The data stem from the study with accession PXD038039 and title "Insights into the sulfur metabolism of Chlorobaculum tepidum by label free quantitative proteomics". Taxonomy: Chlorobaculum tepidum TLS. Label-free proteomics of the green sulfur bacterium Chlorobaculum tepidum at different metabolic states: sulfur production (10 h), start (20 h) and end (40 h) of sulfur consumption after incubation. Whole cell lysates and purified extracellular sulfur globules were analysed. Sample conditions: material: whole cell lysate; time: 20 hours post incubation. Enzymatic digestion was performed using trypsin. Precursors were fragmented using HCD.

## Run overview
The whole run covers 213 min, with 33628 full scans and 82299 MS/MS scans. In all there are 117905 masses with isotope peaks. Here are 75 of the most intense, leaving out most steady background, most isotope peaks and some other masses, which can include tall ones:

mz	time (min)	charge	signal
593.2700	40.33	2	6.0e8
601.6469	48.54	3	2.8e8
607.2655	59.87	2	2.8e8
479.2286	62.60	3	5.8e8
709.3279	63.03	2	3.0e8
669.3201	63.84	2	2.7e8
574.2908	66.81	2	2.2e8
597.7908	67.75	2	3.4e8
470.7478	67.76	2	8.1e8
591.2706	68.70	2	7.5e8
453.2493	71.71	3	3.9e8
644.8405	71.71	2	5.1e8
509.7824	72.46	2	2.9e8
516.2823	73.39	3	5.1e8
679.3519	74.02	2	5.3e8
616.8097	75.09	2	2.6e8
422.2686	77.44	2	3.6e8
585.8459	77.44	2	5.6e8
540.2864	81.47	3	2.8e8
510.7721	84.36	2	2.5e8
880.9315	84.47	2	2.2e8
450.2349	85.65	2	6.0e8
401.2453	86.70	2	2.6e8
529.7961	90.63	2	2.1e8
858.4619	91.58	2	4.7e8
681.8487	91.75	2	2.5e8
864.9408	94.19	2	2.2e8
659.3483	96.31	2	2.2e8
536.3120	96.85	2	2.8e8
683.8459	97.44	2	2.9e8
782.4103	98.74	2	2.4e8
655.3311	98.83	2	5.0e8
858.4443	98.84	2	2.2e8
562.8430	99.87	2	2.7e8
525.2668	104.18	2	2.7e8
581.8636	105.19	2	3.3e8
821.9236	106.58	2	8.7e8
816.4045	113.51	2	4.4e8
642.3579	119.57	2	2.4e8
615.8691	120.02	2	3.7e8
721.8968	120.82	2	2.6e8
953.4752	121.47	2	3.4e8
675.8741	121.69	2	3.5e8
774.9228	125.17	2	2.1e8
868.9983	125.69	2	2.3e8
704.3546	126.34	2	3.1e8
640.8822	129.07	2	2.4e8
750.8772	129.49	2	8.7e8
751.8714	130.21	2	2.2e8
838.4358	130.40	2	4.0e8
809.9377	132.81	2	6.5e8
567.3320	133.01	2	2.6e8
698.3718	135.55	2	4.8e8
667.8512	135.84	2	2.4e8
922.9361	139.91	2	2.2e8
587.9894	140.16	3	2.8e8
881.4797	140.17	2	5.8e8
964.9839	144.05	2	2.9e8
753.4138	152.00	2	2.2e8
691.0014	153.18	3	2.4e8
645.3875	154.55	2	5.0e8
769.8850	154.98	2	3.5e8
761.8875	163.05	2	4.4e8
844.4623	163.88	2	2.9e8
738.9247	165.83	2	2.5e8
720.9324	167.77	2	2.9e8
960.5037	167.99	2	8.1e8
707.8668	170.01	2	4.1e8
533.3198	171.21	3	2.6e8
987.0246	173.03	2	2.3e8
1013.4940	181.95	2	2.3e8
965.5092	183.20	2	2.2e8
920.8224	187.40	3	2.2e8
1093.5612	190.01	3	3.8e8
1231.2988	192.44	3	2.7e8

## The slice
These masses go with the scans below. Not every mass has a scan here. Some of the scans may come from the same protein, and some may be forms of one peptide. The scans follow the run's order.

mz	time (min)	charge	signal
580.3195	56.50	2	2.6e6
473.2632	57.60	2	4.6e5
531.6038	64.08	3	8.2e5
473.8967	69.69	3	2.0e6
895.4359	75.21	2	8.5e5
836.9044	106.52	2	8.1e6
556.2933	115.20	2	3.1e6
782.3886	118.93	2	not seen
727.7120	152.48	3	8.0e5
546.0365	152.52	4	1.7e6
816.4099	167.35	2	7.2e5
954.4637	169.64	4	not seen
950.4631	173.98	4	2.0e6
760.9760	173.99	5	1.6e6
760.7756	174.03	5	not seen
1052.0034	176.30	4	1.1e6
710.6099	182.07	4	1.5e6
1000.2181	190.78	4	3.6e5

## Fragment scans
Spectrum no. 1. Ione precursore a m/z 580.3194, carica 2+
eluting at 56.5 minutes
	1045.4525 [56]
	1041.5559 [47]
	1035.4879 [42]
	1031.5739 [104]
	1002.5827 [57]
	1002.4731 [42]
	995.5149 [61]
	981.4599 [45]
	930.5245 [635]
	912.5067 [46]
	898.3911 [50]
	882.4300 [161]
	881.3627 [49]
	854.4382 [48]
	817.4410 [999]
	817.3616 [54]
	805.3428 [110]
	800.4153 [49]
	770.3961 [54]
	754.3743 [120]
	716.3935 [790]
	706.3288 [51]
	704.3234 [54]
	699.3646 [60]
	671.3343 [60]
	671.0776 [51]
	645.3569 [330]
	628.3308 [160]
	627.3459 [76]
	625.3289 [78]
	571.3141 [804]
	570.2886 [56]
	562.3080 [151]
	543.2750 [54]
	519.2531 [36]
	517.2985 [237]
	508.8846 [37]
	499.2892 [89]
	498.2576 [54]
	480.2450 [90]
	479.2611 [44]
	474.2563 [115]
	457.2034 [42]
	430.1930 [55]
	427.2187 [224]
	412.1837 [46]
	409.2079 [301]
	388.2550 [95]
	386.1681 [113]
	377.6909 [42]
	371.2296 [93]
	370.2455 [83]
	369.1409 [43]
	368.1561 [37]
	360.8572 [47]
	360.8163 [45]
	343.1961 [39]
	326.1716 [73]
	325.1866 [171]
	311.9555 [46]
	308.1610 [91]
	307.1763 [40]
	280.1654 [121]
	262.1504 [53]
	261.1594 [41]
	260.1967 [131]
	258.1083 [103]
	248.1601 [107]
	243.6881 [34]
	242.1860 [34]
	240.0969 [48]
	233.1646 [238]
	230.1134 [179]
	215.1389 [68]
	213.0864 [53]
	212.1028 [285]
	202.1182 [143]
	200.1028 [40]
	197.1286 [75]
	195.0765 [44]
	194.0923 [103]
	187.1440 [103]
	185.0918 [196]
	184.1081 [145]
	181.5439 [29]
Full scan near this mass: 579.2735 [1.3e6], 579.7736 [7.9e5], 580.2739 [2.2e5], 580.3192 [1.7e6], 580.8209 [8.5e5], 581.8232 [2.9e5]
Suggested sequence: QTLTAQEQLK (very high)
From: RNA polymerase sigma-70 factor, ECF subfamily (CT0648, Q8KEN8)
Annotation:
| m/z | ion |
|---|---|
| 260.1967 | y2+ |
| 388.2550 | y3+ |
| 517.2985 | y4+ |
| 645.3569 | y5+ |
| 716.3935 | y6+ |
| 817.4410 | y7+ |
| 930.5245 | y8+ |
| 1031.5739 | y9+ |
| 230.1134 | b2+ |
| 343.1961 | b3+ |
| 242.1860 | y2-H2O+ |
| 370.2455 | y3-H2O+ |
| 371.2296 | y3-NH3+ |
| 499.2892 | y4-H2O+ |
| 627.3459 | y5-H2O+ |
| 628.3308 | y5-NH3+ |
| 699.3646 | y6-NH3+ |
| 800.4153 | y7-NH3+ |
| 912.5067 | y8-H2O+ |
| 212.1028 | b2-H2O+ |
| 213.0864 | b2-NH3+ |
| 325.1866 | b3-H2O+ |
| 326.1716 | b3-NH3+ |
| 427.2187 | b4-NH3+ |
| 498.2576 | b5-NH3+ |
| 625.3289 | b6-H2O+ |
| 754.3743 | b7-H2O+ |
| 882.4300 | b8-H2O+ |
| 995.5149 | b9-H2O+ |
| 202.1182 | a2+ |
| 571.3141 | prec-H2O++ |
| 187.1440 | TL-CO internal |
| 197.1286 | TL-H2O internal |
| 200.1028 | AQ internal |
| 215.1389 | TL internal |
| 240.0969 | QE-H2O internal |
| 258.1083 | QE internal |
| 368.1561 | QEQ-H2O internal |
| 386.1681 | QEQ internal |
| 430.1930 | TAQE internal |
| 457.2034 | AQEQ internal |

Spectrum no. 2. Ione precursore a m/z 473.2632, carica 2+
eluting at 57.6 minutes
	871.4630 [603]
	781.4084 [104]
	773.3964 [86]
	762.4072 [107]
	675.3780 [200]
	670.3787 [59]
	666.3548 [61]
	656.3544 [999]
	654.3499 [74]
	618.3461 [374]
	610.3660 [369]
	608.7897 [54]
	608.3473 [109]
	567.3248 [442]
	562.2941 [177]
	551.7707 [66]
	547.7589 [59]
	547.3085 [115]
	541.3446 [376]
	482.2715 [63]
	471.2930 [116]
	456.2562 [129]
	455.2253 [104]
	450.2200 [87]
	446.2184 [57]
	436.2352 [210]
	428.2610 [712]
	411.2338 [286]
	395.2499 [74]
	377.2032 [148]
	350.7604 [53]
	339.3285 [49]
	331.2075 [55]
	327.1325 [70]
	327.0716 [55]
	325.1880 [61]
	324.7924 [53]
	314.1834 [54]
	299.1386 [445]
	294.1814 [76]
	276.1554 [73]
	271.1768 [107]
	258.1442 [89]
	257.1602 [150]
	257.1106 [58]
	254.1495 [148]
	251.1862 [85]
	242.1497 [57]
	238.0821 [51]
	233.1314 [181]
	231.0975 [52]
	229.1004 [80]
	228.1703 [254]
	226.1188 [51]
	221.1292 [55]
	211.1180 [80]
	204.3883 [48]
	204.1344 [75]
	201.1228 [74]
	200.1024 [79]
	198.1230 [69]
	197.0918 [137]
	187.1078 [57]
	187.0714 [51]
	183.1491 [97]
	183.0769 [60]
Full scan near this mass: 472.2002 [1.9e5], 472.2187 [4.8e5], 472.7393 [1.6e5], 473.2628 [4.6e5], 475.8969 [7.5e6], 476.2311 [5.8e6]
Suggested sequence: VSALGIEEK (moderate)
From: YknX-like C-terminal permuted SH3-like domain-containing protein (CT1221, Q8KD34), if the peptide is right
Annotation:
| m/z | ion |
|---|---|
| 276.1554 | y2+ |
| 187.1078 | b2+ |
| 258.1442 | b3+ |
| 670.3787 | b7+ |
| 781.4084 | b8-H2O+ |

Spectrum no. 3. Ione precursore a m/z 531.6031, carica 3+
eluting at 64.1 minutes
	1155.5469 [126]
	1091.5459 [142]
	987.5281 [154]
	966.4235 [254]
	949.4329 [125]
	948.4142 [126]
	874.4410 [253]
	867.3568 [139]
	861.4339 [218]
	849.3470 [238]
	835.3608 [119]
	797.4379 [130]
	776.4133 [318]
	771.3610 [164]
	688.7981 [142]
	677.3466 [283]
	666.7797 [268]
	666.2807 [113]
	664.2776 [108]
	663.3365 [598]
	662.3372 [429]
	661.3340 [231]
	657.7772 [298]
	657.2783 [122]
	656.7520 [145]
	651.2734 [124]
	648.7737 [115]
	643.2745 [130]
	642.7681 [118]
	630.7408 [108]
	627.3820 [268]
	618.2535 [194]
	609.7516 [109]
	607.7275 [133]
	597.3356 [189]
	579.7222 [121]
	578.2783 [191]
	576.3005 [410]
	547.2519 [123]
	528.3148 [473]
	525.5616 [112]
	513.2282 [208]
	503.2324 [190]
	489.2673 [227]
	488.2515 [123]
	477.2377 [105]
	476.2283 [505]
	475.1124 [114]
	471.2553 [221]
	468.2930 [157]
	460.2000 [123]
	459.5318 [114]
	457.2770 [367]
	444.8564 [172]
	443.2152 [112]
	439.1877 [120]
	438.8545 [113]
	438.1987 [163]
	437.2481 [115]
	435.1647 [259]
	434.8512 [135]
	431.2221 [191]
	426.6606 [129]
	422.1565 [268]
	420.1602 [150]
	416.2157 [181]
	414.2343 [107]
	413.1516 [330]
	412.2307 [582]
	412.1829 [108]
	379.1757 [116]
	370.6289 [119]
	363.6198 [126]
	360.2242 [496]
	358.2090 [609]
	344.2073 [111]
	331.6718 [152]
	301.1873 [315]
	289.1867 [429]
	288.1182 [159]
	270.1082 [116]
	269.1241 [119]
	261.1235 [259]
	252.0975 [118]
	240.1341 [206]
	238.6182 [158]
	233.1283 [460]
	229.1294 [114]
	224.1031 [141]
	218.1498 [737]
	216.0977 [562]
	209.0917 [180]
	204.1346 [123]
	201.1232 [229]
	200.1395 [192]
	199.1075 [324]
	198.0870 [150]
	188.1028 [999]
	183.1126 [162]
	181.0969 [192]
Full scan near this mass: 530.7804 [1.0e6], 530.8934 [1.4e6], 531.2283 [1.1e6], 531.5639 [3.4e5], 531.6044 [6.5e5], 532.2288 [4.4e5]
Suggested sequence: VVTHPPNELEPGM(ox)R selected as M+1 (low)
From: YknX-like C-terminal permuted SH3-like domain-containing protein (CT1221, Q8KD34), if the peptide is right
Annotation:
| m/z | ion |
|---|---|
| 379.1757 | y3+ |
| 476.2283 | y4+ |
| 238.6182 | y4++ |
| 1155.5469 | y10+ |
| 578.2783 | y10++ |
| 437.2481 | b4+ |
| 874.4410 | b8+ |
| 987.5281 | b9+ |
| 412.2307 | y4-CH4SO+ |
| 1091.5459 | y10-CH4SO+ |

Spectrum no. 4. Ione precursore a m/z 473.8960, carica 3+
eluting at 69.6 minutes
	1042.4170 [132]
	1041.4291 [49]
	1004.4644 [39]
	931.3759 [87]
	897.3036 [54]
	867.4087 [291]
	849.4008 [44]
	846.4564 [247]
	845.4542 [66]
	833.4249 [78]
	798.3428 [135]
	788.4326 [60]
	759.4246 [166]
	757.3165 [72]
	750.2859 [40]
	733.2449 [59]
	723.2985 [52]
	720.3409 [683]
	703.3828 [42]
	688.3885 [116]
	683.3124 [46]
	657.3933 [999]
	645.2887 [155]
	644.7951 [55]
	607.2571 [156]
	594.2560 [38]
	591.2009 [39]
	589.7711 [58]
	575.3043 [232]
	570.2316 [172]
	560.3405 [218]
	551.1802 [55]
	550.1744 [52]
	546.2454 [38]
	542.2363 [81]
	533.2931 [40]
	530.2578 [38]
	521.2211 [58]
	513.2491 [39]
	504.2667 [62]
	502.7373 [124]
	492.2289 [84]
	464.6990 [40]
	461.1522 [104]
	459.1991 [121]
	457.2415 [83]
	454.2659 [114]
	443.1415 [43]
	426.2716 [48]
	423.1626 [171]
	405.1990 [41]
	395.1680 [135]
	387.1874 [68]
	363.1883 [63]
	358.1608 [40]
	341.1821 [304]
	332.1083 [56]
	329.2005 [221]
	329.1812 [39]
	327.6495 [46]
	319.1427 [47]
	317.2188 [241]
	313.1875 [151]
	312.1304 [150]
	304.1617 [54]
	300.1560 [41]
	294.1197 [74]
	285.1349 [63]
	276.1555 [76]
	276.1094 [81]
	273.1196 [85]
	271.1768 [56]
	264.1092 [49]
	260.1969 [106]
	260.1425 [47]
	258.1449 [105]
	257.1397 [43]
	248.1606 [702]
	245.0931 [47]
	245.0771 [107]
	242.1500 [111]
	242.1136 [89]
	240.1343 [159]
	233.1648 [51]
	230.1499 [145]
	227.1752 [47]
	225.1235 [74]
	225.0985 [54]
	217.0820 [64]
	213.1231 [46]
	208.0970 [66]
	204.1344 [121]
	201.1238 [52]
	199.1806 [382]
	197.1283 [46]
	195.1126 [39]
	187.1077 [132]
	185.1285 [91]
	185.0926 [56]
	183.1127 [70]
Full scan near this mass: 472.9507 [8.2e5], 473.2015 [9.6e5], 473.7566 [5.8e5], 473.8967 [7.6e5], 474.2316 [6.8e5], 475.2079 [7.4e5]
Suggested sequence: LQSSHFLDEDTK (very high)
From: Carbon-nitrogen hydrolase family protein (CT1494, Q8KCC8)
Annotation:
| m/z | ion |
|---|---|
| 248.1606 | y2+ |
| 363.1883 | y3+ |
| 492.2289 | y4+ |
| 607.2571 | y5+ |
| 720.3409 | y6+ |
| 867.4087 | y7+ |
| 1004.4644 | y8+ |
| 502.7373 | y8++ |
| 589.7711 | y10++ |
| 242.1500 | b2+ |
| 329.1812 | b3+ |
| 230.1499 | y2-H2O+ |
| 849.4008 | y7-H2O+ |
| 644.7951 | y11-H2O++ |
| 645.2887 | y11-NH3++ |
| 225.1235 | b2-NH3+ |
| 683.3124 | b6-NH3+ |
| 294.1197 | SSH-H2O internal |
| 312.1304 | SSH internal |
| 358.1608 | LDE internal |
| 459.1991 | SSHF internal |
| 461.1522 | DEDT internal |
| 513.2491 | HFLD internal |
Probable co-eluting peptide: TGMPSGVIGK [z=2] - y2+ 204.1344, y3+ 317.2188, y6+ 560.3405, y7+ 657.3933, y8+ 788.4326, y9+ 845.4542

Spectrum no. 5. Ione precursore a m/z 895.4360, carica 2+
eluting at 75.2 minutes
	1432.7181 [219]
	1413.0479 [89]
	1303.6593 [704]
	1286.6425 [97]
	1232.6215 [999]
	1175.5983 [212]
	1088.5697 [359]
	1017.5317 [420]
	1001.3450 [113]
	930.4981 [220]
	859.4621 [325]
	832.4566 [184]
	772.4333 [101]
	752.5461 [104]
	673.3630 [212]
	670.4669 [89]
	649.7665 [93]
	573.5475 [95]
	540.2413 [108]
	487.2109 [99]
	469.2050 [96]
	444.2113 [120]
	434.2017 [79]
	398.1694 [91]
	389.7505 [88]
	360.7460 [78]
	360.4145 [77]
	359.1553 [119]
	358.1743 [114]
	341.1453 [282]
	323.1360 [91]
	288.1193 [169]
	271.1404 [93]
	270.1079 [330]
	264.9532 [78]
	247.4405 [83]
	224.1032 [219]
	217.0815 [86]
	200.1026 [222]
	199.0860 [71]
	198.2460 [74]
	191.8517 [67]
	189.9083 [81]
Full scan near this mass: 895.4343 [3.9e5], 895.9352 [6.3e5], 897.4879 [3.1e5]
Suggested sequence: ESAAQAGSASASVNEALAR (very high)
From: YknX-like C-terminal permuted SH3-like domain-containing protein (CT1221, Q8KD34)
Annotation:
| m/z | ion |
|---|---|
| 673.3630 | y6+ |
| 772.4333 | y7+ |
| 859.4621 | y8+ |
| 930.4981 | y9+ |
| 1017.5317 | y10+ |
| 1088.5697 | y11+ |
| 1175.5983 | y12+ |
| 1232.6215 | y13+ |
| 1303.6593 | y14+ |
| 217.0815 | b2+ |
| 288.1193 | b3+ |
| 359.1553 | b4+ |
| 487.2109 | b5+ |
| 1286.6425 | y14-NH3+ |
| 270.1079 | b3-H2O+ |
| 341.1453 | b4-H2O+ |
| 469.2050 | b5-H2O+ |
| 540.2413 | b6-H2O+ |
| 200.1026 | AQ internal |
| 271.1404 | AAQ internal |
| 358.1743 | SAAQ internal |

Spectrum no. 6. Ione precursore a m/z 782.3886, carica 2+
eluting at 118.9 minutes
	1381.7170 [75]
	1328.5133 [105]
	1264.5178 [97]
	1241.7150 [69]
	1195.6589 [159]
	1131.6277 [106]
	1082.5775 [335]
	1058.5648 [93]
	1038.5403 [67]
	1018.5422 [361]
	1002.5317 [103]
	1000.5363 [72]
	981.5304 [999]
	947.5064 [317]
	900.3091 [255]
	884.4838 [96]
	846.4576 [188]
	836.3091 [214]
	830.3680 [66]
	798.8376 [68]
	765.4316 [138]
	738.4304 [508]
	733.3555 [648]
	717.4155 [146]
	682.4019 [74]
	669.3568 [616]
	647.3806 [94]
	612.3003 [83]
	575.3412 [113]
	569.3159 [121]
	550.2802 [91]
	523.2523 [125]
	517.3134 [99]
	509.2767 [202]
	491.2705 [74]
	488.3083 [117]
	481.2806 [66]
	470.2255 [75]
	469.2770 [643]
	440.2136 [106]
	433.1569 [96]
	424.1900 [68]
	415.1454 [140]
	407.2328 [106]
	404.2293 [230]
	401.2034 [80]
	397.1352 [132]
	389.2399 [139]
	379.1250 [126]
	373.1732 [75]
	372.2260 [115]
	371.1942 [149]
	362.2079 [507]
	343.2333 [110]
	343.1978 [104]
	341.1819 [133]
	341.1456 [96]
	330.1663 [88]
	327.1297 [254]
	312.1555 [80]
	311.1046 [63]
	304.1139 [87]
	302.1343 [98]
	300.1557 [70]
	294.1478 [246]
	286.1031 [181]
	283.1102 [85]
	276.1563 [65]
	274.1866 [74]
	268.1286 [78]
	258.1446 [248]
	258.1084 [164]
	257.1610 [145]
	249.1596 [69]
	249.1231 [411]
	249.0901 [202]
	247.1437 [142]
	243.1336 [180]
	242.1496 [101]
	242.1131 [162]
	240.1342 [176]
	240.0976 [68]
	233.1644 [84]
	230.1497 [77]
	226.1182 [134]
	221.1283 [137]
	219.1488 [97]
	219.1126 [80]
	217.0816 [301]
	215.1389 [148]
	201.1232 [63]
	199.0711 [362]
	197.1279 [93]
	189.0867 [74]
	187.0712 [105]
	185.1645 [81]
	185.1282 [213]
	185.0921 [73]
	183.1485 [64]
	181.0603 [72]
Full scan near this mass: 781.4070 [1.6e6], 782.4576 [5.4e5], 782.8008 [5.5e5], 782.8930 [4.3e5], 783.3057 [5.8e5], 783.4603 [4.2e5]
Suggested sequence: ESSELATEAASVLEK (very high)
From: YknX-like C-terminal permuted SH3-like domain-containing protein (CT1221, Q8KD34)
Annotation:
| m/z | ion |
|---|---|
| 276.1563 | y2+ |
| 389.2399 | y3+ |
| 488.3083 | y4+ |
| 575.3412 | y5+ |
| 717.4155 | y7+ |
| 846.4576 | y8+ |
| 947.5064 | y9+ |
| 1018.5422 | y10+ |
| 1131.6277 | y11+ |
| 217.0816 | b2+ |
| 304.1139 | b3+ |
| 433.1569 | b4+ |
| 258.1446 | y2-H2O+ |
| 1000.5363 | y10-H2O+ |
| 199.0711 | b2-H2O+ |
| 286.1031 | b3-H2O+ |
| 415.1454 | b4-H2O+ |
| 189.0867 | a2+ |

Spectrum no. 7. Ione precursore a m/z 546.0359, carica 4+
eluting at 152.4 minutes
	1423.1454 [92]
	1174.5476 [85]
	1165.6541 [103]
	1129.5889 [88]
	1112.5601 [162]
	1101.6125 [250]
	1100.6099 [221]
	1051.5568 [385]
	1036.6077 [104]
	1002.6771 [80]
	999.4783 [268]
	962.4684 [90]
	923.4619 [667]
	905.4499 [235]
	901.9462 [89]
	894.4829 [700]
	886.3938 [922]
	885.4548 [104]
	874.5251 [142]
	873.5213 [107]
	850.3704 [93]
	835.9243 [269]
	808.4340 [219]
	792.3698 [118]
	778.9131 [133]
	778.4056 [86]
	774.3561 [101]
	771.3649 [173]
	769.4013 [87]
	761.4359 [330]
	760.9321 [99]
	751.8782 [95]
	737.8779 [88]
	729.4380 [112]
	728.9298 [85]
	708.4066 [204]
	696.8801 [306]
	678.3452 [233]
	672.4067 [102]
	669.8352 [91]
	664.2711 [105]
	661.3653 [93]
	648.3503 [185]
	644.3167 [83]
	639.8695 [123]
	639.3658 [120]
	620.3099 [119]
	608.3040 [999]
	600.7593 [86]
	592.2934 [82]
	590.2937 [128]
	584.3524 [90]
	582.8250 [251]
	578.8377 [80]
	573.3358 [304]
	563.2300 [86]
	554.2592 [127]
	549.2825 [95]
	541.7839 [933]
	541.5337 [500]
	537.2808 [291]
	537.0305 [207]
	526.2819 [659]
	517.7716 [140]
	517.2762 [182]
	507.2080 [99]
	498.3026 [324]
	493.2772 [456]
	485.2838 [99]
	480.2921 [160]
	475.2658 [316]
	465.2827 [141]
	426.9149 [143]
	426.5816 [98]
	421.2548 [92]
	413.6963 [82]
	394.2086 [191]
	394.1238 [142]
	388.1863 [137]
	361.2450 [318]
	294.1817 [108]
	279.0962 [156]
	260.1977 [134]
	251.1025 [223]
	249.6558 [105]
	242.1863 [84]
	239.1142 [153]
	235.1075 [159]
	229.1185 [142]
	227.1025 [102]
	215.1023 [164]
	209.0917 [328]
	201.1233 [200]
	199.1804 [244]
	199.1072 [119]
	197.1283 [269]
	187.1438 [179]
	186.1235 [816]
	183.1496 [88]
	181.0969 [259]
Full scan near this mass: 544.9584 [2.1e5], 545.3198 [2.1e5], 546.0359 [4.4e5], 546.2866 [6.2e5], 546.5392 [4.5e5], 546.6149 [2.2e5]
Suggested sequence: EPGKVDYDLIKDFYHTIK (very high)
From: RNA polymerase sigma-70 factor, ECF subfamily (CT0648, Q8KEN8)
Annotation:
| m/z | ion |
|---|---|
| 260.1977 | y2+ |
| 361.2450 | y3+ |
| 498.3026 | y4+ |
| 249.6558 | y4++ |
| 661.3653 | y5+ |
| 808.4340 | y6+ |
| 923.4619 | y7+ |
| 1051.5568 | y8+ |
| 526.2819 | y8++ |
| 582.8250 | y9++ |
| 639.3658 | y10++ |
| 426.5816 | y10+++ |
| 696.8801 | y11++ |
| 778.4056 | y12++ |
| 835.9243 | y13++ |
| 885.4548 | y14++ |
| 227.1025 | b2+ |
| 242.1863 | y2-H2O+ |
| 480.2921 | y4-H2O+ |
| 905.4499 | y7-H2O+ |
| 517.2762 | y8-H2O++ |
| 517.7716 | y8-NH3++ |
| 769.4013 | y12-H2O++ |
| 209.0917 | b2-H2O+ |
| 394.2086 | b4-H2O+ |
| 493.2772 | b5-H2O+ |
| 608.3040 | b6-H2O+ |
| 771.3649 | b7-H2O+ |
| 886.3938 | b8-H2O+ |
| 999.4783 | b9-H2O+ |
| 1112.5601 | b10-H2O+ |
| 678.3452 | b12-H2O++ |
| 751.8782 | b13-H2O++ |
| 901.9462 | b15-H2O++ |
| 199.1072 | a2+ |
| 541.5337 | prec-H2O++++ |
| 541.7839 | prec-NH3++++ |
| 186.1235 | GK internal |
| 201.1233 | DL-CO internal |
| 215.1023 | VD internal |
| 229.1185 | DL internal |
| 239.1142 | HT internal |
| 251.1025 | DY-CO internal |
| 279.0962 | DY internal |
| 394.1238 | DYD internal |
| 507.2080 | DYDL internal |
| 554.2592 | KDFY internal |
| 426.9149 | y10+++ iso1 |
| 639.8695 | y10++ iso1 |
| 778.9131 | y12++ iso1 |
Probable co-eluting peptide: LGILHPEIIVM(ox)QVR [z=3] - y4+ 549.2825, y5+ 648.3503, y6+ 761.4359, b8+ 873.5213, y9+ 1100.6099

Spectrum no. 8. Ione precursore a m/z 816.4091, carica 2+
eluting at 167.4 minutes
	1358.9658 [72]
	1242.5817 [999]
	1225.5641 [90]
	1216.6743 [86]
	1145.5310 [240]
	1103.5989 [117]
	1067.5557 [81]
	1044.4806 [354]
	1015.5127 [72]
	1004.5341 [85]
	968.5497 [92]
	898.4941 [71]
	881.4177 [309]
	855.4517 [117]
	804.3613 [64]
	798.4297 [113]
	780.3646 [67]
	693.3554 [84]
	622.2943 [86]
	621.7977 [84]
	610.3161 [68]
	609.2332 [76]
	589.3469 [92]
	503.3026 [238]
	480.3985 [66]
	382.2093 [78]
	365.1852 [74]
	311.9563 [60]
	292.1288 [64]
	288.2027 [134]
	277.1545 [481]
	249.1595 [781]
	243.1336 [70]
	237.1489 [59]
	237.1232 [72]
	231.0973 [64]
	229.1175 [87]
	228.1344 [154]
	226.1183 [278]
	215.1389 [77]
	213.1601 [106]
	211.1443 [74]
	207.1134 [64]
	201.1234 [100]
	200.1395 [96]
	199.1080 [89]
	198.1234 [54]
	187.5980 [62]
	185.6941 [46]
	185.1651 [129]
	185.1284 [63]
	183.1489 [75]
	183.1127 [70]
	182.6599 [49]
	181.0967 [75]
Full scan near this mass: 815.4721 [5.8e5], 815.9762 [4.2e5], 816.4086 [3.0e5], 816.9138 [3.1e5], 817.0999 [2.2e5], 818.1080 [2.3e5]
Suggested sequence: IYLPTYGMFEELR (very high)
From: Carbon-nitrogen hydrolase family protein (CT1494, Q8KCC8)
Annotation:
| m/z | ion |
|---|---|
| 288.2027 | y2+ |
| 693.3554 | y5+ |
| 881.4177 | y7+ |
| 1044.4806 | y8+ |
| 1145.5310 | y9+ |
| 1242.5817 | y10+ |
| 621.7977 | y10++ |
| 277.1545 | b2+ |
| 1225.5641 | y10-NH3+ |
| 249.1595 | a2+ |
| 181.0967 | PT-H2O internal |
| 183.1489 | LP-CO internal |
| 199.1080 | PT internal |
| 211.1443 | LP internal |
| 215.1389 | EL-CO internal |
| 243.1336 | EL internal |
| 622.2943 | y10++ iso1 |

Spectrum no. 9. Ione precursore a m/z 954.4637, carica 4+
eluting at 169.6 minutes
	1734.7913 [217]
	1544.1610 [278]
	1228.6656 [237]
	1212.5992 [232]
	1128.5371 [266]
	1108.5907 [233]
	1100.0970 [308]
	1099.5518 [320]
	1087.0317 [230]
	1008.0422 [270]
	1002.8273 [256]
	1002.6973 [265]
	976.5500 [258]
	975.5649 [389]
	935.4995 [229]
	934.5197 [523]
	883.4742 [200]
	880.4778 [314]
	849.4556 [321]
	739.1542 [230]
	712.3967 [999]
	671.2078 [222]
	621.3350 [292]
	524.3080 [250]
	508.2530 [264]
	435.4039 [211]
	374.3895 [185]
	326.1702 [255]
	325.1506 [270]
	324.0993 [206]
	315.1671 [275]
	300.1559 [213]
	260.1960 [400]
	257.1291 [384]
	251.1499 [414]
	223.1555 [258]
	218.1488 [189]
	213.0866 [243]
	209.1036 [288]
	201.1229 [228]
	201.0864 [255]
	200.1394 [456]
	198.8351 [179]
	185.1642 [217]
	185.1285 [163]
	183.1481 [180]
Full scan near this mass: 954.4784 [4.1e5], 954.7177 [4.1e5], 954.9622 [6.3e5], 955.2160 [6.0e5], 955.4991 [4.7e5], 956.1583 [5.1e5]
Suggested sequence: EAVAHINSLYNYALHLTM(ox)NPDDAHDLVQETYLK (high)
From: RNA polymerase sigma-70 factor, ECF subfamily (CT0648, Q8KEN8)
Annotation:
| m/z | ion |
|---|---|
| 260.1960 | y2+ |
| 524.3080 | y4+ |
| 880.4778 | y7+ |
| 1108.5907 | y9+ |
| 1128.5371 | y19++ |
| 201.0864 | b2+ |
| 300.1559 | b3+ |
| 508.2530 | b5+ |
| 621.3350 | b6+ |
| 935.4995 | b9+ |
| 1212.5992 | b11+ |
| 315.1671 | INS internal |

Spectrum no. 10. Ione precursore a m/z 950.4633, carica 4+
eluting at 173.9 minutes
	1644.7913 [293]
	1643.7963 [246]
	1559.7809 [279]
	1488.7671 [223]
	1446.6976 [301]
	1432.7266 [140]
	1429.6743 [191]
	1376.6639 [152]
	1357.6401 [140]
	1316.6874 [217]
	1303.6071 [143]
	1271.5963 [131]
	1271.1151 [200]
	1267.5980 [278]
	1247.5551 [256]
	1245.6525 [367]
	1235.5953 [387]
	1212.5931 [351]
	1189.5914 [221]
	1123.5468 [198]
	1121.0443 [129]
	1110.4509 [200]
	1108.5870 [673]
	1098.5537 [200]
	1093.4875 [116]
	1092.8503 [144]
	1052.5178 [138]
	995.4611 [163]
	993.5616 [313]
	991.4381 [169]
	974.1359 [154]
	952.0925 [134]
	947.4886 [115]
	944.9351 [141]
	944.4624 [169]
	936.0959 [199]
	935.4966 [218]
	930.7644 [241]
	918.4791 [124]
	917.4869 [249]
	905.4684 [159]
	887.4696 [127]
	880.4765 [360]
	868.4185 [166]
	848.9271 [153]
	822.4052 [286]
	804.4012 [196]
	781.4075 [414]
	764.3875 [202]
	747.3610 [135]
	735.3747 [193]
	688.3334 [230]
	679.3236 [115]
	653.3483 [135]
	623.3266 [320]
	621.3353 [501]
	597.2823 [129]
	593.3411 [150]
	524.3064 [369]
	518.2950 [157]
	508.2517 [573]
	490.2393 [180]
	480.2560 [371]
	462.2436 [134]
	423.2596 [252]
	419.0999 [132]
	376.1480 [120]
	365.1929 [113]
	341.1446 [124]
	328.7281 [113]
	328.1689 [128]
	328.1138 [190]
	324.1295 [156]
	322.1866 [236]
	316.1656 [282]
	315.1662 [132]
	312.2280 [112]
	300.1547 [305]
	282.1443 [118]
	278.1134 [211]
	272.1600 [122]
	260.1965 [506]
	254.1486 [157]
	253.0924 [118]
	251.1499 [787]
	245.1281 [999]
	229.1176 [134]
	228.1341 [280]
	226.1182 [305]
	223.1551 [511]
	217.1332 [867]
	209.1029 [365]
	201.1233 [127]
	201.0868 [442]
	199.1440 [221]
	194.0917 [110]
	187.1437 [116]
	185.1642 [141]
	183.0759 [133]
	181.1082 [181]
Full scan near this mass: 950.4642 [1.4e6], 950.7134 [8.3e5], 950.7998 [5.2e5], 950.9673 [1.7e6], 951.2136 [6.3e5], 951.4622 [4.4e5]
Relative to scan 9, the neutral mass is about 16.00 Da lighter. Shared peaks include scan 9's b5+, b6+, b9+, b11+, y2+, y4+, y7+ and y9+.
Suggested sequence: EAVAHINSLYNYALHLTMNPDDAHDLVQETYLK (very high)
From: RNA polymerase sigma-70 factor, ECF subfamily (CT0648, Q8KEN8)
Annotation:
| m/z | ion |
|---|---|
| 260.1965 | y2+ |
| 423.2596 | y3+ |
| 524.3064 | y4+ |
| 653.3483 | y5+ |
| 781.4075 | y6+ |
| 880.4765 | y7+ |
| 993.5616 | y8+ |
| 1108.5870 | y9+ |
| 1245.6525 | y10+ |
| 623.3266 | y10++ |
| 1316.6874 | y11+ |
| 1643.7963 | y14+ |
| 944.9351 | y16++ |
| 995.4611 | y17++ |
| 747.3610 | y19+++ |
| 201.0868 | b2+ |
| 300.1547 | b3+ |
| 508.2517 | b5+ |
| 621.3353 | b6+ |
| 735.3747 | b7+ |
| 822.4052 | b8+ |
| 935.4966 | b9+ |
| 1098.5537 | b10+ |
| 1212.5931 | b11+ |
| 688.3334 | b12++ |
| 1446.6976 | b13+ |
| 1559.7809 | b14+ |
| 848.9271 | b15++ |
| 905.4684 | b16++ |
| 936.0959 | b25+++ |
| 764.3875 | y6-NH3+ |
| 183.0759 | b2-H2O+ |
| 282.1443 | b3-H2O+ |
| 490.2393 | b5-H2O+ |
| 804.4012 | b8-H2O+ |
| 917.4869 | b9-H2O+ |
| 1357.6401 | b12-H2O+ |
| 679.3236 | b12-H2O++ |
| 1429.6743 | b13-NH3+ |
| 947.4886 | b17-NH3++ |
| 272.1600 | a3+ |
| 480.2560 | a5+ |
| 593.3411 | a6+ |
| 181.1082 | AH-CO internal |
| 201.1233 | SL internal |
| 209.1029 | AH internal |
| 223.1551 | HI-CO internal |
| 228.1341 | IN internal |
| 229.1176 | DL internal |
| 251.1499 | HI internal |
| 253.0924 | HD internal |
| 278.1134 | YN internal |
| 315.1662 | INS internal |
| 322.1866 | AHI internal |
| 324.1295 | DAH internal |
| 328.1138 | PDD internal |
| 365.1929 | HIN internal |
| 1644.7913 | y14+ iso1 |

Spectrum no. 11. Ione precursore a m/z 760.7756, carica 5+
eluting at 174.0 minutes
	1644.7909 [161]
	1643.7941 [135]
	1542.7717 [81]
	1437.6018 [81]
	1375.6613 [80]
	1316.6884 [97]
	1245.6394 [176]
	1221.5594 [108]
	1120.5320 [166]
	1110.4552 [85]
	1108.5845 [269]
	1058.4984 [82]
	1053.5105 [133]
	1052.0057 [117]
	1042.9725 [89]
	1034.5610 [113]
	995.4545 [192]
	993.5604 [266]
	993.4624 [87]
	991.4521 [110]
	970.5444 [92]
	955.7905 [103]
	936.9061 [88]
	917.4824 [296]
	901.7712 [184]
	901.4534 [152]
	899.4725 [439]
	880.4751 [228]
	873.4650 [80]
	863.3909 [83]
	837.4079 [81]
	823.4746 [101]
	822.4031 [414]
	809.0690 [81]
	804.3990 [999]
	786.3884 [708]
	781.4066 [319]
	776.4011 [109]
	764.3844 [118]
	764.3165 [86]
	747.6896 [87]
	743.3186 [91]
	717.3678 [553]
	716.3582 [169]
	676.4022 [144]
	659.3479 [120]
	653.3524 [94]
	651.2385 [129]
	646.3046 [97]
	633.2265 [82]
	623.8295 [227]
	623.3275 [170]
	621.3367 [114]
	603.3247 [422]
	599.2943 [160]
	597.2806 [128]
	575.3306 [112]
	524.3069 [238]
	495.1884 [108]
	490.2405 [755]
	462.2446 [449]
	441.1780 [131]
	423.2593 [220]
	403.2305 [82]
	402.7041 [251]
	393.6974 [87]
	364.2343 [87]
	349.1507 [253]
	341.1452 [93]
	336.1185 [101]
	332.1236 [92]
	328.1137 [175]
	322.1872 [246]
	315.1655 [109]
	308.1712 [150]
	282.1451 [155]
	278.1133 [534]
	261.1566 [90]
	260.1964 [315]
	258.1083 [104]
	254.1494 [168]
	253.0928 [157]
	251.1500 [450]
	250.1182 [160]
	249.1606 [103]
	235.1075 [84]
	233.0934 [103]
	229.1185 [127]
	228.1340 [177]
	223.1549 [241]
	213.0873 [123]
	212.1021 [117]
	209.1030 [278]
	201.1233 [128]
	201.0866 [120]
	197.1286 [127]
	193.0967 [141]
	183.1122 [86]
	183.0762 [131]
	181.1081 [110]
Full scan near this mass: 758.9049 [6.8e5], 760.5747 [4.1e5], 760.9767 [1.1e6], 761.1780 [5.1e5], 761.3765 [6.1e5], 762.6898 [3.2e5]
Suggested sequence: EAVAHINSLYNYALHLTMNPDDAHDLVQETYLK selected as M+1 (very high)
From: RNA polymerase sigma-70 factor, ECF subfamily (CT0648, Q8KEN8)
Annotation:
| m/z | ion |
|---|---|
| 260.1964 | y2+ |
| 423.2593 | y3+ |
| 524.3069 | y4+ |
| 653.3524 | y5+ |
| 781.4066 | y6+ |
| 880.4751 | y7+ |
| 993.5604 | y8+ |
| 1108.5845 | y9+ |
| 1245.6394 | y10+ |
| 623.3275 | y10++ |
| 1316.6884 | y11+ |
| 716.3582 | y12++ |
| 1643.7941 | y14+ |
| 995.4545 | y17++ |
| 1052.0057 | y18++ |
| 1120.5320 | y19++ |
| 201.0866 | b2+ |
| 621.3367 | b6+ |
| 822.4031 | b8+ |
| 1375.6613 | b12+ |
| 764.3844 | y6-NH3+ |
| 183.0762 | b2-H2O+ |
| 282.1451 | b3-H2O+ |
| 490.2405 | b5-H2O+ |
| 603.3247 | b6-H2O+ |
| 717.3678 | b7-H2O+ |
| 804.3990 | b8-H2O+ |
| 402.7041 | b8-H2O++ |
| 917.4824 | b9-H2O+ |
| 181.1081 | AH-CO internal |
| 183.1122 | SL-H2O internal |
| 201.1233 | SL internal |
| 209.1030 | AH internal |
| 212.1021 | NP internal |
| 213.0873 | PD internal |
| 223.1549 | HI-CO internal |
| 228.1340 | IN internal |
| 229.1185 | DL internal |
| 233.0934 | TM internal |
| 235.1075 | YA internal |
| 250.1182 | YN-CO internal |
| 251.1500 | HI internal |
| 253.0928 | HD internal |
| 258.1083 | QE internal |
| 278.1133 | YN internal |
| 308.1712 | VAH internal |
| 315.1655 | INS internal |
| 322.1872 | AHI internal |
| 328.1137 | PDD internal |
| 349.1507 | NYA internal |
| 364.2343 | LHL internal |
| 441.1780 | YNY internal |
| 651.2385 | PDDAHD internal |
| 623.8295 | y10++ iso1 |
| 1644.7909 | y14+ iso1 |

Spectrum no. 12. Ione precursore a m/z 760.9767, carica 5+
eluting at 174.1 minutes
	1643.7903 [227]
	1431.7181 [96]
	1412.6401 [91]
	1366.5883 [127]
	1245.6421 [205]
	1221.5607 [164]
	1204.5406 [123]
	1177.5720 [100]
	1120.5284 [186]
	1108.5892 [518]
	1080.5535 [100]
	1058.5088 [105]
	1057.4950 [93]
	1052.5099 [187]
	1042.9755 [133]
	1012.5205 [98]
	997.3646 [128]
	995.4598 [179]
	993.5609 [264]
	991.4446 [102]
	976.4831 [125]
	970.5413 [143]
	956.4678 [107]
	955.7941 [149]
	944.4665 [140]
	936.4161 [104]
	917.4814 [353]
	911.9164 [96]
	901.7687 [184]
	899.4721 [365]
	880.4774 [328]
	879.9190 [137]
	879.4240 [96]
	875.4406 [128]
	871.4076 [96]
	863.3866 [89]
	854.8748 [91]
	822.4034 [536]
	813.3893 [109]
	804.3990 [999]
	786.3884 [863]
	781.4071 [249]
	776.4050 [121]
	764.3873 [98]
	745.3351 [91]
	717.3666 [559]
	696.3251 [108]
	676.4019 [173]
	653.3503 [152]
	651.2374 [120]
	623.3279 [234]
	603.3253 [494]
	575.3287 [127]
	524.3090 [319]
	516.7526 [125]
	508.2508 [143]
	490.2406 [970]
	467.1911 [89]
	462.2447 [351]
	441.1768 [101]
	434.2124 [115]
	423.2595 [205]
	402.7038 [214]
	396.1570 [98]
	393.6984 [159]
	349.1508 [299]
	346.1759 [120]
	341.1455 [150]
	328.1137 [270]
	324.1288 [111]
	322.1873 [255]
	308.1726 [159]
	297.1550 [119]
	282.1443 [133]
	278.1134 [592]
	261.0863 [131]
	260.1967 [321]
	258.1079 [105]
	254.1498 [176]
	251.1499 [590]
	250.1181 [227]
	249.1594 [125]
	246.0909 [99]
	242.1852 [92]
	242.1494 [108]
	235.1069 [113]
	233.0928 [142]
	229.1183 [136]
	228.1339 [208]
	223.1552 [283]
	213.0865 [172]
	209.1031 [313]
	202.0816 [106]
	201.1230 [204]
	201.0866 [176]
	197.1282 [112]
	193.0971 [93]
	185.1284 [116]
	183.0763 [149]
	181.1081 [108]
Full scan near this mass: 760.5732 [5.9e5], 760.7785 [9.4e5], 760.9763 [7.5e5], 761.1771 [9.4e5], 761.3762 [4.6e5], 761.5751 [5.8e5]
Suggested sequence: EAVAHINSLYNYALHLTMNPDDAHDLVQETYLK selected as M+2 (high)
From: RNA polymerase sigma-70 factor, ECF subfamily (CT0648, Q8KEN8)
Annotation:
| m/z | ion |
|---|---|
| 260.1967 | y2+ |
| 423.2595 | y3+ |
| 524.3090 | y4+ |
| 653.3503 | y5+ |
| 781.4071 | y6+ |
| 880.4774 | y7+ |
| 993.5609 | y8+ |
| 1108.5892 | y9+ |
| 1245.6421 | y10+ |
| 623.3279 | y10++ |
| 1431.7181 | y12+ |
| 1643.7903 | y14+ |
| 879.4240 | y15++ |
| 995.4598 | y17++ |
| 1120.5284 | y19++ |
| 201.0866 | b2+ |
| 508.2508 | b5+ |
| 822.4034 | b8+ |
| 242.1852 | y2-H2O+ |
| 764.3873 | y6-NH3+ |
| 813.3893 | y14-H2O++ |
| 183.0763 | b2-H2O+ |
| 282.1443 | b3-H2O+ |
| 490.2406 | b5-H2O+ |
| 603.3253 | b6-H2O+ |
| 717.3666 | b7-H2O+ |
| 804.3990 | b8-H2O+ |
| 402.7038 | b8-H2O++ |
| 917.4814 | b9-H2O+ |
| 1080.5535 | b10-H2O+ |
| 181.1081 | AH-CO internal |
| 185.1284 | AL internal |
| 201.1230 | SL internal |
| 202.0816 | NS internal |
| 209.1031 | AH internal |
| 213.0865 | PD internal |
| 223.1552 | HI-CO internal |
| 228.1339 | IN internal |
| 229.1183 | DL internal |
| 235.1069 | YA internal |
| 242.1494 | AVA internal |
| 246.0909 | MN internal |
| 250.1181 | YN-CO internal |
| 251.1499 | HI internal |
| 258.1079 | QE internal |
| 278.1134 | YN internal |
| 308.1726 | VAH internal |
| 322.1873 | AHI internal |
| 324.1288 | DAH internal |
| 328.1137 | PDD internal |
| 349.1508 | NYA internal |
| 441.1768 | YNY internal |
| 651.2374 | PDDAHD internal |
| 879.9190 | y15++ iso1 |

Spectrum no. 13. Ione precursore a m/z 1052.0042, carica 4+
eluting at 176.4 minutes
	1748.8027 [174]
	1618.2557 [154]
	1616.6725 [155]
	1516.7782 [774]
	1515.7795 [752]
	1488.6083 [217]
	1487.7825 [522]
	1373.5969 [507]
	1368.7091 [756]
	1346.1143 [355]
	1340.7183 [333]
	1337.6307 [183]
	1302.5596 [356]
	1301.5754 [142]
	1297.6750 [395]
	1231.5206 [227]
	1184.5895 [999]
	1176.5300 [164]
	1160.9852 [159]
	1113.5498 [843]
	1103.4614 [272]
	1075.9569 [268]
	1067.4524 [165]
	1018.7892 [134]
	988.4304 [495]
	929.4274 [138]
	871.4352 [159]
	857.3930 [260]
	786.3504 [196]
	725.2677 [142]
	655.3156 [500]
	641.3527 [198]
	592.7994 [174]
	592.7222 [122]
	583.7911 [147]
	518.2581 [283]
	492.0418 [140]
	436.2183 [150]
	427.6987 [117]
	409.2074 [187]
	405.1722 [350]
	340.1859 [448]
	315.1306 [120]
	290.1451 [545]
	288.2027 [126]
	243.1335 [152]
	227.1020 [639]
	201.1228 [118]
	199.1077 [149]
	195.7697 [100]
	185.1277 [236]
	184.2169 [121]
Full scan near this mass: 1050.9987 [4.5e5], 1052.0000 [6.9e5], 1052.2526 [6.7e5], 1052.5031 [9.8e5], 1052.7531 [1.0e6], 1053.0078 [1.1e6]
Suggested sequence: AIETAIRDGADAIAFPELSLTGYNVQDAAQDMAMHIDDR (very high)
From: Carbon-nitrogen hydrolase family protein (CT1494, Q8KCC8)
Annotation:
| m/z | ion |
|---|---|
| 290.1451 | y2+ |
| 405.1722 | y3+ |
| 518.2581 | y4+ |
| 655.3156 | y5+ |
| 786.3504 | y6+ |
| 857.3930 | y7+ |
| 988.4304 | y8+ |
| 1103.4614 | y9+ |
| 1231.5206 | y10+ |
| 1302.5596 | y11+ |
| 1373.5969 | y12+ |
| 1488.6083 | y13+ |
| 1616.6725 | y14+ |
| 1075.9569 | y19++ |
| 185.1277 | b2+ |
| 1113.5498 | b11+ |
| 1184.5895 | b12+ |
| 592.7994 | b12++ |
| 1297.6750 | b13+ |
| 1368.7091 | b14+ |
| 1515.7795 | b15+ |
| 871.4352 | b17++ |
| 1067.4524 | y19-NH3++ |
| 583.7911 | b12-H2O++ |
| 1340.7183 | a14+ |
| 1487.7825 | a15+ |
| 199.1077 | PE-CO internal |
| 201.1228 | LS internal |
| 227.1020 | PE internal |
| 243.1335 | IE internal |
| 315.1306 | QDA internal |
| 340.1859 | PEL internal |
| 641.3527 | PELSLT internal |
| 1516.7782 | b15+ iso1 |

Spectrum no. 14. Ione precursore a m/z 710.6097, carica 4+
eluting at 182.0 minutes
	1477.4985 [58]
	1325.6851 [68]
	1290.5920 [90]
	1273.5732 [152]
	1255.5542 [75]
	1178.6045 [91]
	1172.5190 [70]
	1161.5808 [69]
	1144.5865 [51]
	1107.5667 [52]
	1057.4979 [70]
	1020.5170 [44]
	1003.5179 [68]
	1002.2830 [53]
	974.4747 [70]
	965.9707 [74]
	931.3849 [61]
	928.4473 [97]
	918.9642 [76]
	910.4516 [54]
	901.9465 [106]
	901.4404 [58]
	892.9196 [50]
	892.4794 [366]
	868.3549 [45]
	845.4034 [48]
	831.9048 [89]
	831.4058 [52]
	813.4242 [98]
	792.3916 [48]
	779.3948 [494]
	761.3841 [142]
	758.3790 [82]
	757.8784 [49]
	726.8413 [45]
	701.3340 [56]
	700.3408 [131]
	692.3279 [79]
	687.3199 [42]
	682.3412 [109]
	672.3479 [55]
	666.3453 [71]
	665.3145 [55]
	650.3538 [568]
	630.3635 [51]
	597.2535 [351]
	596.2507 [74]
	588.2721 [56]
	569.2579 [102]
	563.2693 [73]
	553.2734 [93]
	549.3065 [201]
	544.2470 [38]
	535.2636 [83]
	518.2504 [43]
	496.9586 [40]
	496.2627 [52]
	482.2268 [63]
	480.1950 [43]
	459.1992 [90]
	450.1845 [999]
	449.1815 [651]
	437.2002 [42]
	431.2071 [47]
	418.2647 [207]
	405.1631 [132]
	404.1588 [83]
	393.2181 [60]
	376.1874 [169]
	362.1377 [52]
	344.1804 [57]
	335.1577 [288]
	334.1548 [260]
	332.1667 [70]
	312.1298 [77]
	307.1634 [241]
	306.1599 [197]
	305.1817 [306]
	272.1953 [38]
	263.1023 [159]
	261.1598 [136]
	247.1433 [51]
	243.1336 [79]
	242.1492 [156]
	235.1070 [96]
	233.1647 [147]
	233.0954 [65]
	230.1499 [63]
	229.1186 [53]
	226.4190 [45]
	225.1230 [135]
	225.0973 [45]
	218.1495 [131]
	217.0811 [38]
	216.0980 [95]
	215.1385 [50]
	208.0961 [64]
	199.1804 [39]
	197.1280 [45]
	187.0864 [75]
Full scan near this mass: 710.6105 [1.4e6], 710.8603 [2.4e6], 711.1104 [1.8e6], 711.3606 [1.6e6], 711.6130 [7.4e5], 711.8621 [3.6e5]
Suggested sequence: LQSSHFLDEDTKLFASQLETMLSAK (very high)
From: Carbon-nitrogen hydrolase family protein (CT1494, Q8KCC8)
Annotation:
| m/z | ion |
|---|---|
| 218.1495 | y2+ |
| 305.1817 | y3+ |
| 418.2647 | y4+ |
| 549.3065 | y5+ |
| 650.3538 | y6+ |
| 779.3948 | y7+ |
| 892.4794 | y8+ |
| 1107.5667 | y10+ |
| 1178.6045 | y11+ |
| 1325.6851 | y12+ |
| 682.3412 | y24++++ |
| 242.1492 | b2+ |
| 553.2734 | b5+ |
| 700.3408 | b6+ |
| 813.4242 | b7+ |
| 928.4473 | b8+ |
| 1057.4979 | b9+ |
| 1172.5190 | b10+ |
| 1273.5732 | b11+ |
| 701.3340 | b12++ |
| 757.8784 | b13++ |
| 831.4058 | b14++ |
| 910.4516 | b16++ |
| 974.4747 | b17++ |
| 761.3841 | y7-H2O+ |
| 1003.5179 | y9-NH3+ |
| 1161.5808 | y11-NH3+ |
| 225.1230 | b2-NH3+ |
| 535.2636 | b5-H2O+ |
| 1255.5542 | b11-H2O+ |
| 692.3279 | b12-H2O++ |
| 901.4404 | b16-H2O++ |
| 965.9707 | b17-NH3++ |
| 672.3479 | a6+ |
| 312.1298 | SSH internal |
| 344.1804 | LET internal |
| 362.1377 | ETM internal |
| 376.1874 | FLD internal |
| 459.1992 | SSHF internal |
| 758.3790 | b13++ iso1 |
| 831.9048 | b14++ iso1 |
| 901.9465 | b16-H2O++ iso1 |

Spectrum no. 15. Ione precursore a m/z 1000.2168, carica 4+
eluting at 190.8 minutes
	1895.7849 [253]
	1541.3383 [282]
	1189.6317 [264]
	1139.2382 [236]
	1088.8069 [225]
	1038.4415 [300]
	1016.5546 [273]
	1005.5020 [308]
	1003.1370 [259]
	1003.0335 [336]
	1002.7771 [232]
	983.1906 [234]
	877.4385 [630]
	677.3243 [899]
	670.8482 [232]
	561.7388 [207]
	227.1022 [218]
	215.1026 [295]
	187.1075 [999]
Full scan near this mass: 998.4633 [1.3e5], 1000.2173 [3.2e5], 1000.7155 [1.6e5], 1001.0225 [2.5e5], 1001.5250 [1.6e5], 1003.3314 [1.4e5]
Suggested sequence: DVQSDTTEAESDFFHSLLHEEVYQALQSLPEEFR selected as M+1 (low)
From: RNA polymerase sigma-70 factor, ECF subfamily (CT0648, Q8KEN8), if the peptide is right
Annotation:
| m/z | ion |
|---|---|
| 677.3243 | y5+ |
| 877.4385 | y7+ |
| 1005.5020 | y8+ |
| 1189.6317 | y10+ |
| 215.1026 | b2+ |
| 187.1075 | a2+ |
| 227.1022 | PE internal |

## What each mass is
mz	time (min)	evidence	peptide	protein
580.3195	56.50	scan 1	QTLTAQEQLK	RNA polymerase sigma-70 factor, ECF subfamily (Q8KEN8)
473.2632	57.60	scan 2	VSALGIEEK (uncertain)	YknX-like C-terminal permuted SH3-like domain-containing protein (Q8KD34), if the peptide is right
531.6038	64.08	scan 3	VVTHPPNELEPGM(ox)R selected as M+1 (only a guess)	YknX-like C-terminal permuted SH3-like domain-containing protein (Q8KD34), if the peptide is right
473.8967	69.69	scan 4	LQSSHFLDEDTK	Carbon-nitrogen hydrolase family protein (Q8KCC8)
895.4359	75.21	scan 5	ESAAQAGSASASVNEALAR	YknX-like C-terminal permuted SH3-like domain-containing protein (Q8KD34)
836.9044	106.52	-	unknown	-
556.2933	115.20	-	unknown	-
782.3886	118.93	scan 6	ESSELATEAASVLEK	YknX-like C-terminal permuted SH3-like domain-containing protein (Q8KD34)
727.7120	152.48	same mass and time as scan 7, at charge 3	EPGKVDYDLIKDFYHTIK	RNA polymerase sigma-70 factor, ECF subfamily (Q8KEN8)
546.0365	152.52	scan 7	EPGKVDYDLIKDFYHTIK	RNA polymerase sigma-70 factor, ECF subfamily (Q8KEN8)
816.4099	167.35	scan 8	IYLPTYGMFEELR	Carbon-nitrogen hydrolase family protein (Q8KCC8)
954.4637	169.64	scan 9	EAVAHINSLYNYALHLTM(ox)NPDDAHDLVQETYLK	RNA polymerase sigma-70 factor, ECF subfamily (Q8KEN8)
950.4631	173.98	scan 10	EAVAHINSLYNYALHLTMNPDDAHDLVQETYLK	RNA polymerase sigma-70 factor, ECF subfamily (Q8KEN8)
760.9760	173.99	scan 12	EAVAHINSLYNYALHLTMNPDDAHDLVQETYLK selected as M+2	RNA polymerase sigma-70 factor, ECF subfamily (Q8KEN8)
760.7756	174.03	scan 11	EAVAHINSLYNYALHLTMNPDDAHDLVQETYLK selected as M+1	RNA polymerase sigma-70 factor, ECF subfamily (Q8KEN8)
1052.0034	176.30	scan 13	AIETAIRDGADAIAFPELSLTGYNVQDAAQDMAMHIDDR	Carbon-nitrogen hydrolase family protein (Q8KCC8)
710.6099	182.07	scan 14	LQSSHFLDEDTKLFASQLETMLSAK	Carbon-nitrogen hydrolase family protein (Q8KCC8)
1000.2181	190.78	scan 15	DVQSDTTEAESDFFHSLLHEEVYQALQSLPEEFR selected as M+1 (uncertain)	RNA polymerase sigma-70 factor, ECF subfamily (Q8KEN8), if the peptide is right

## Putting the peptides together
- Scans 1, 7, 9, 10, 11 and 12: 3 peptides of RNA polymerase sigma-70 factor, ECF subfamily (CT0648, Q8KEN8). These scans cover residues 6-15, 22-54 and 90-107 of its 198 residues. Scan 15 may belong here too.
- Scans 4, 8, 13 and 14: 4 peptides of Carbon-nitrogen hydrolase family protein (CT1494, Q8KCC8). These scans cover residues 28-66, 112-124 and 259-283 of its 286 residues.
- Scans 5 and 6: 2 peptides of YknX-like C-terminal permuted SH3-like domain-containing protein (CT1221, Q8KD34). These scans cover residues 101-119 and 149-163 of its 389 residues. Scans 2 and 3 may belong here too.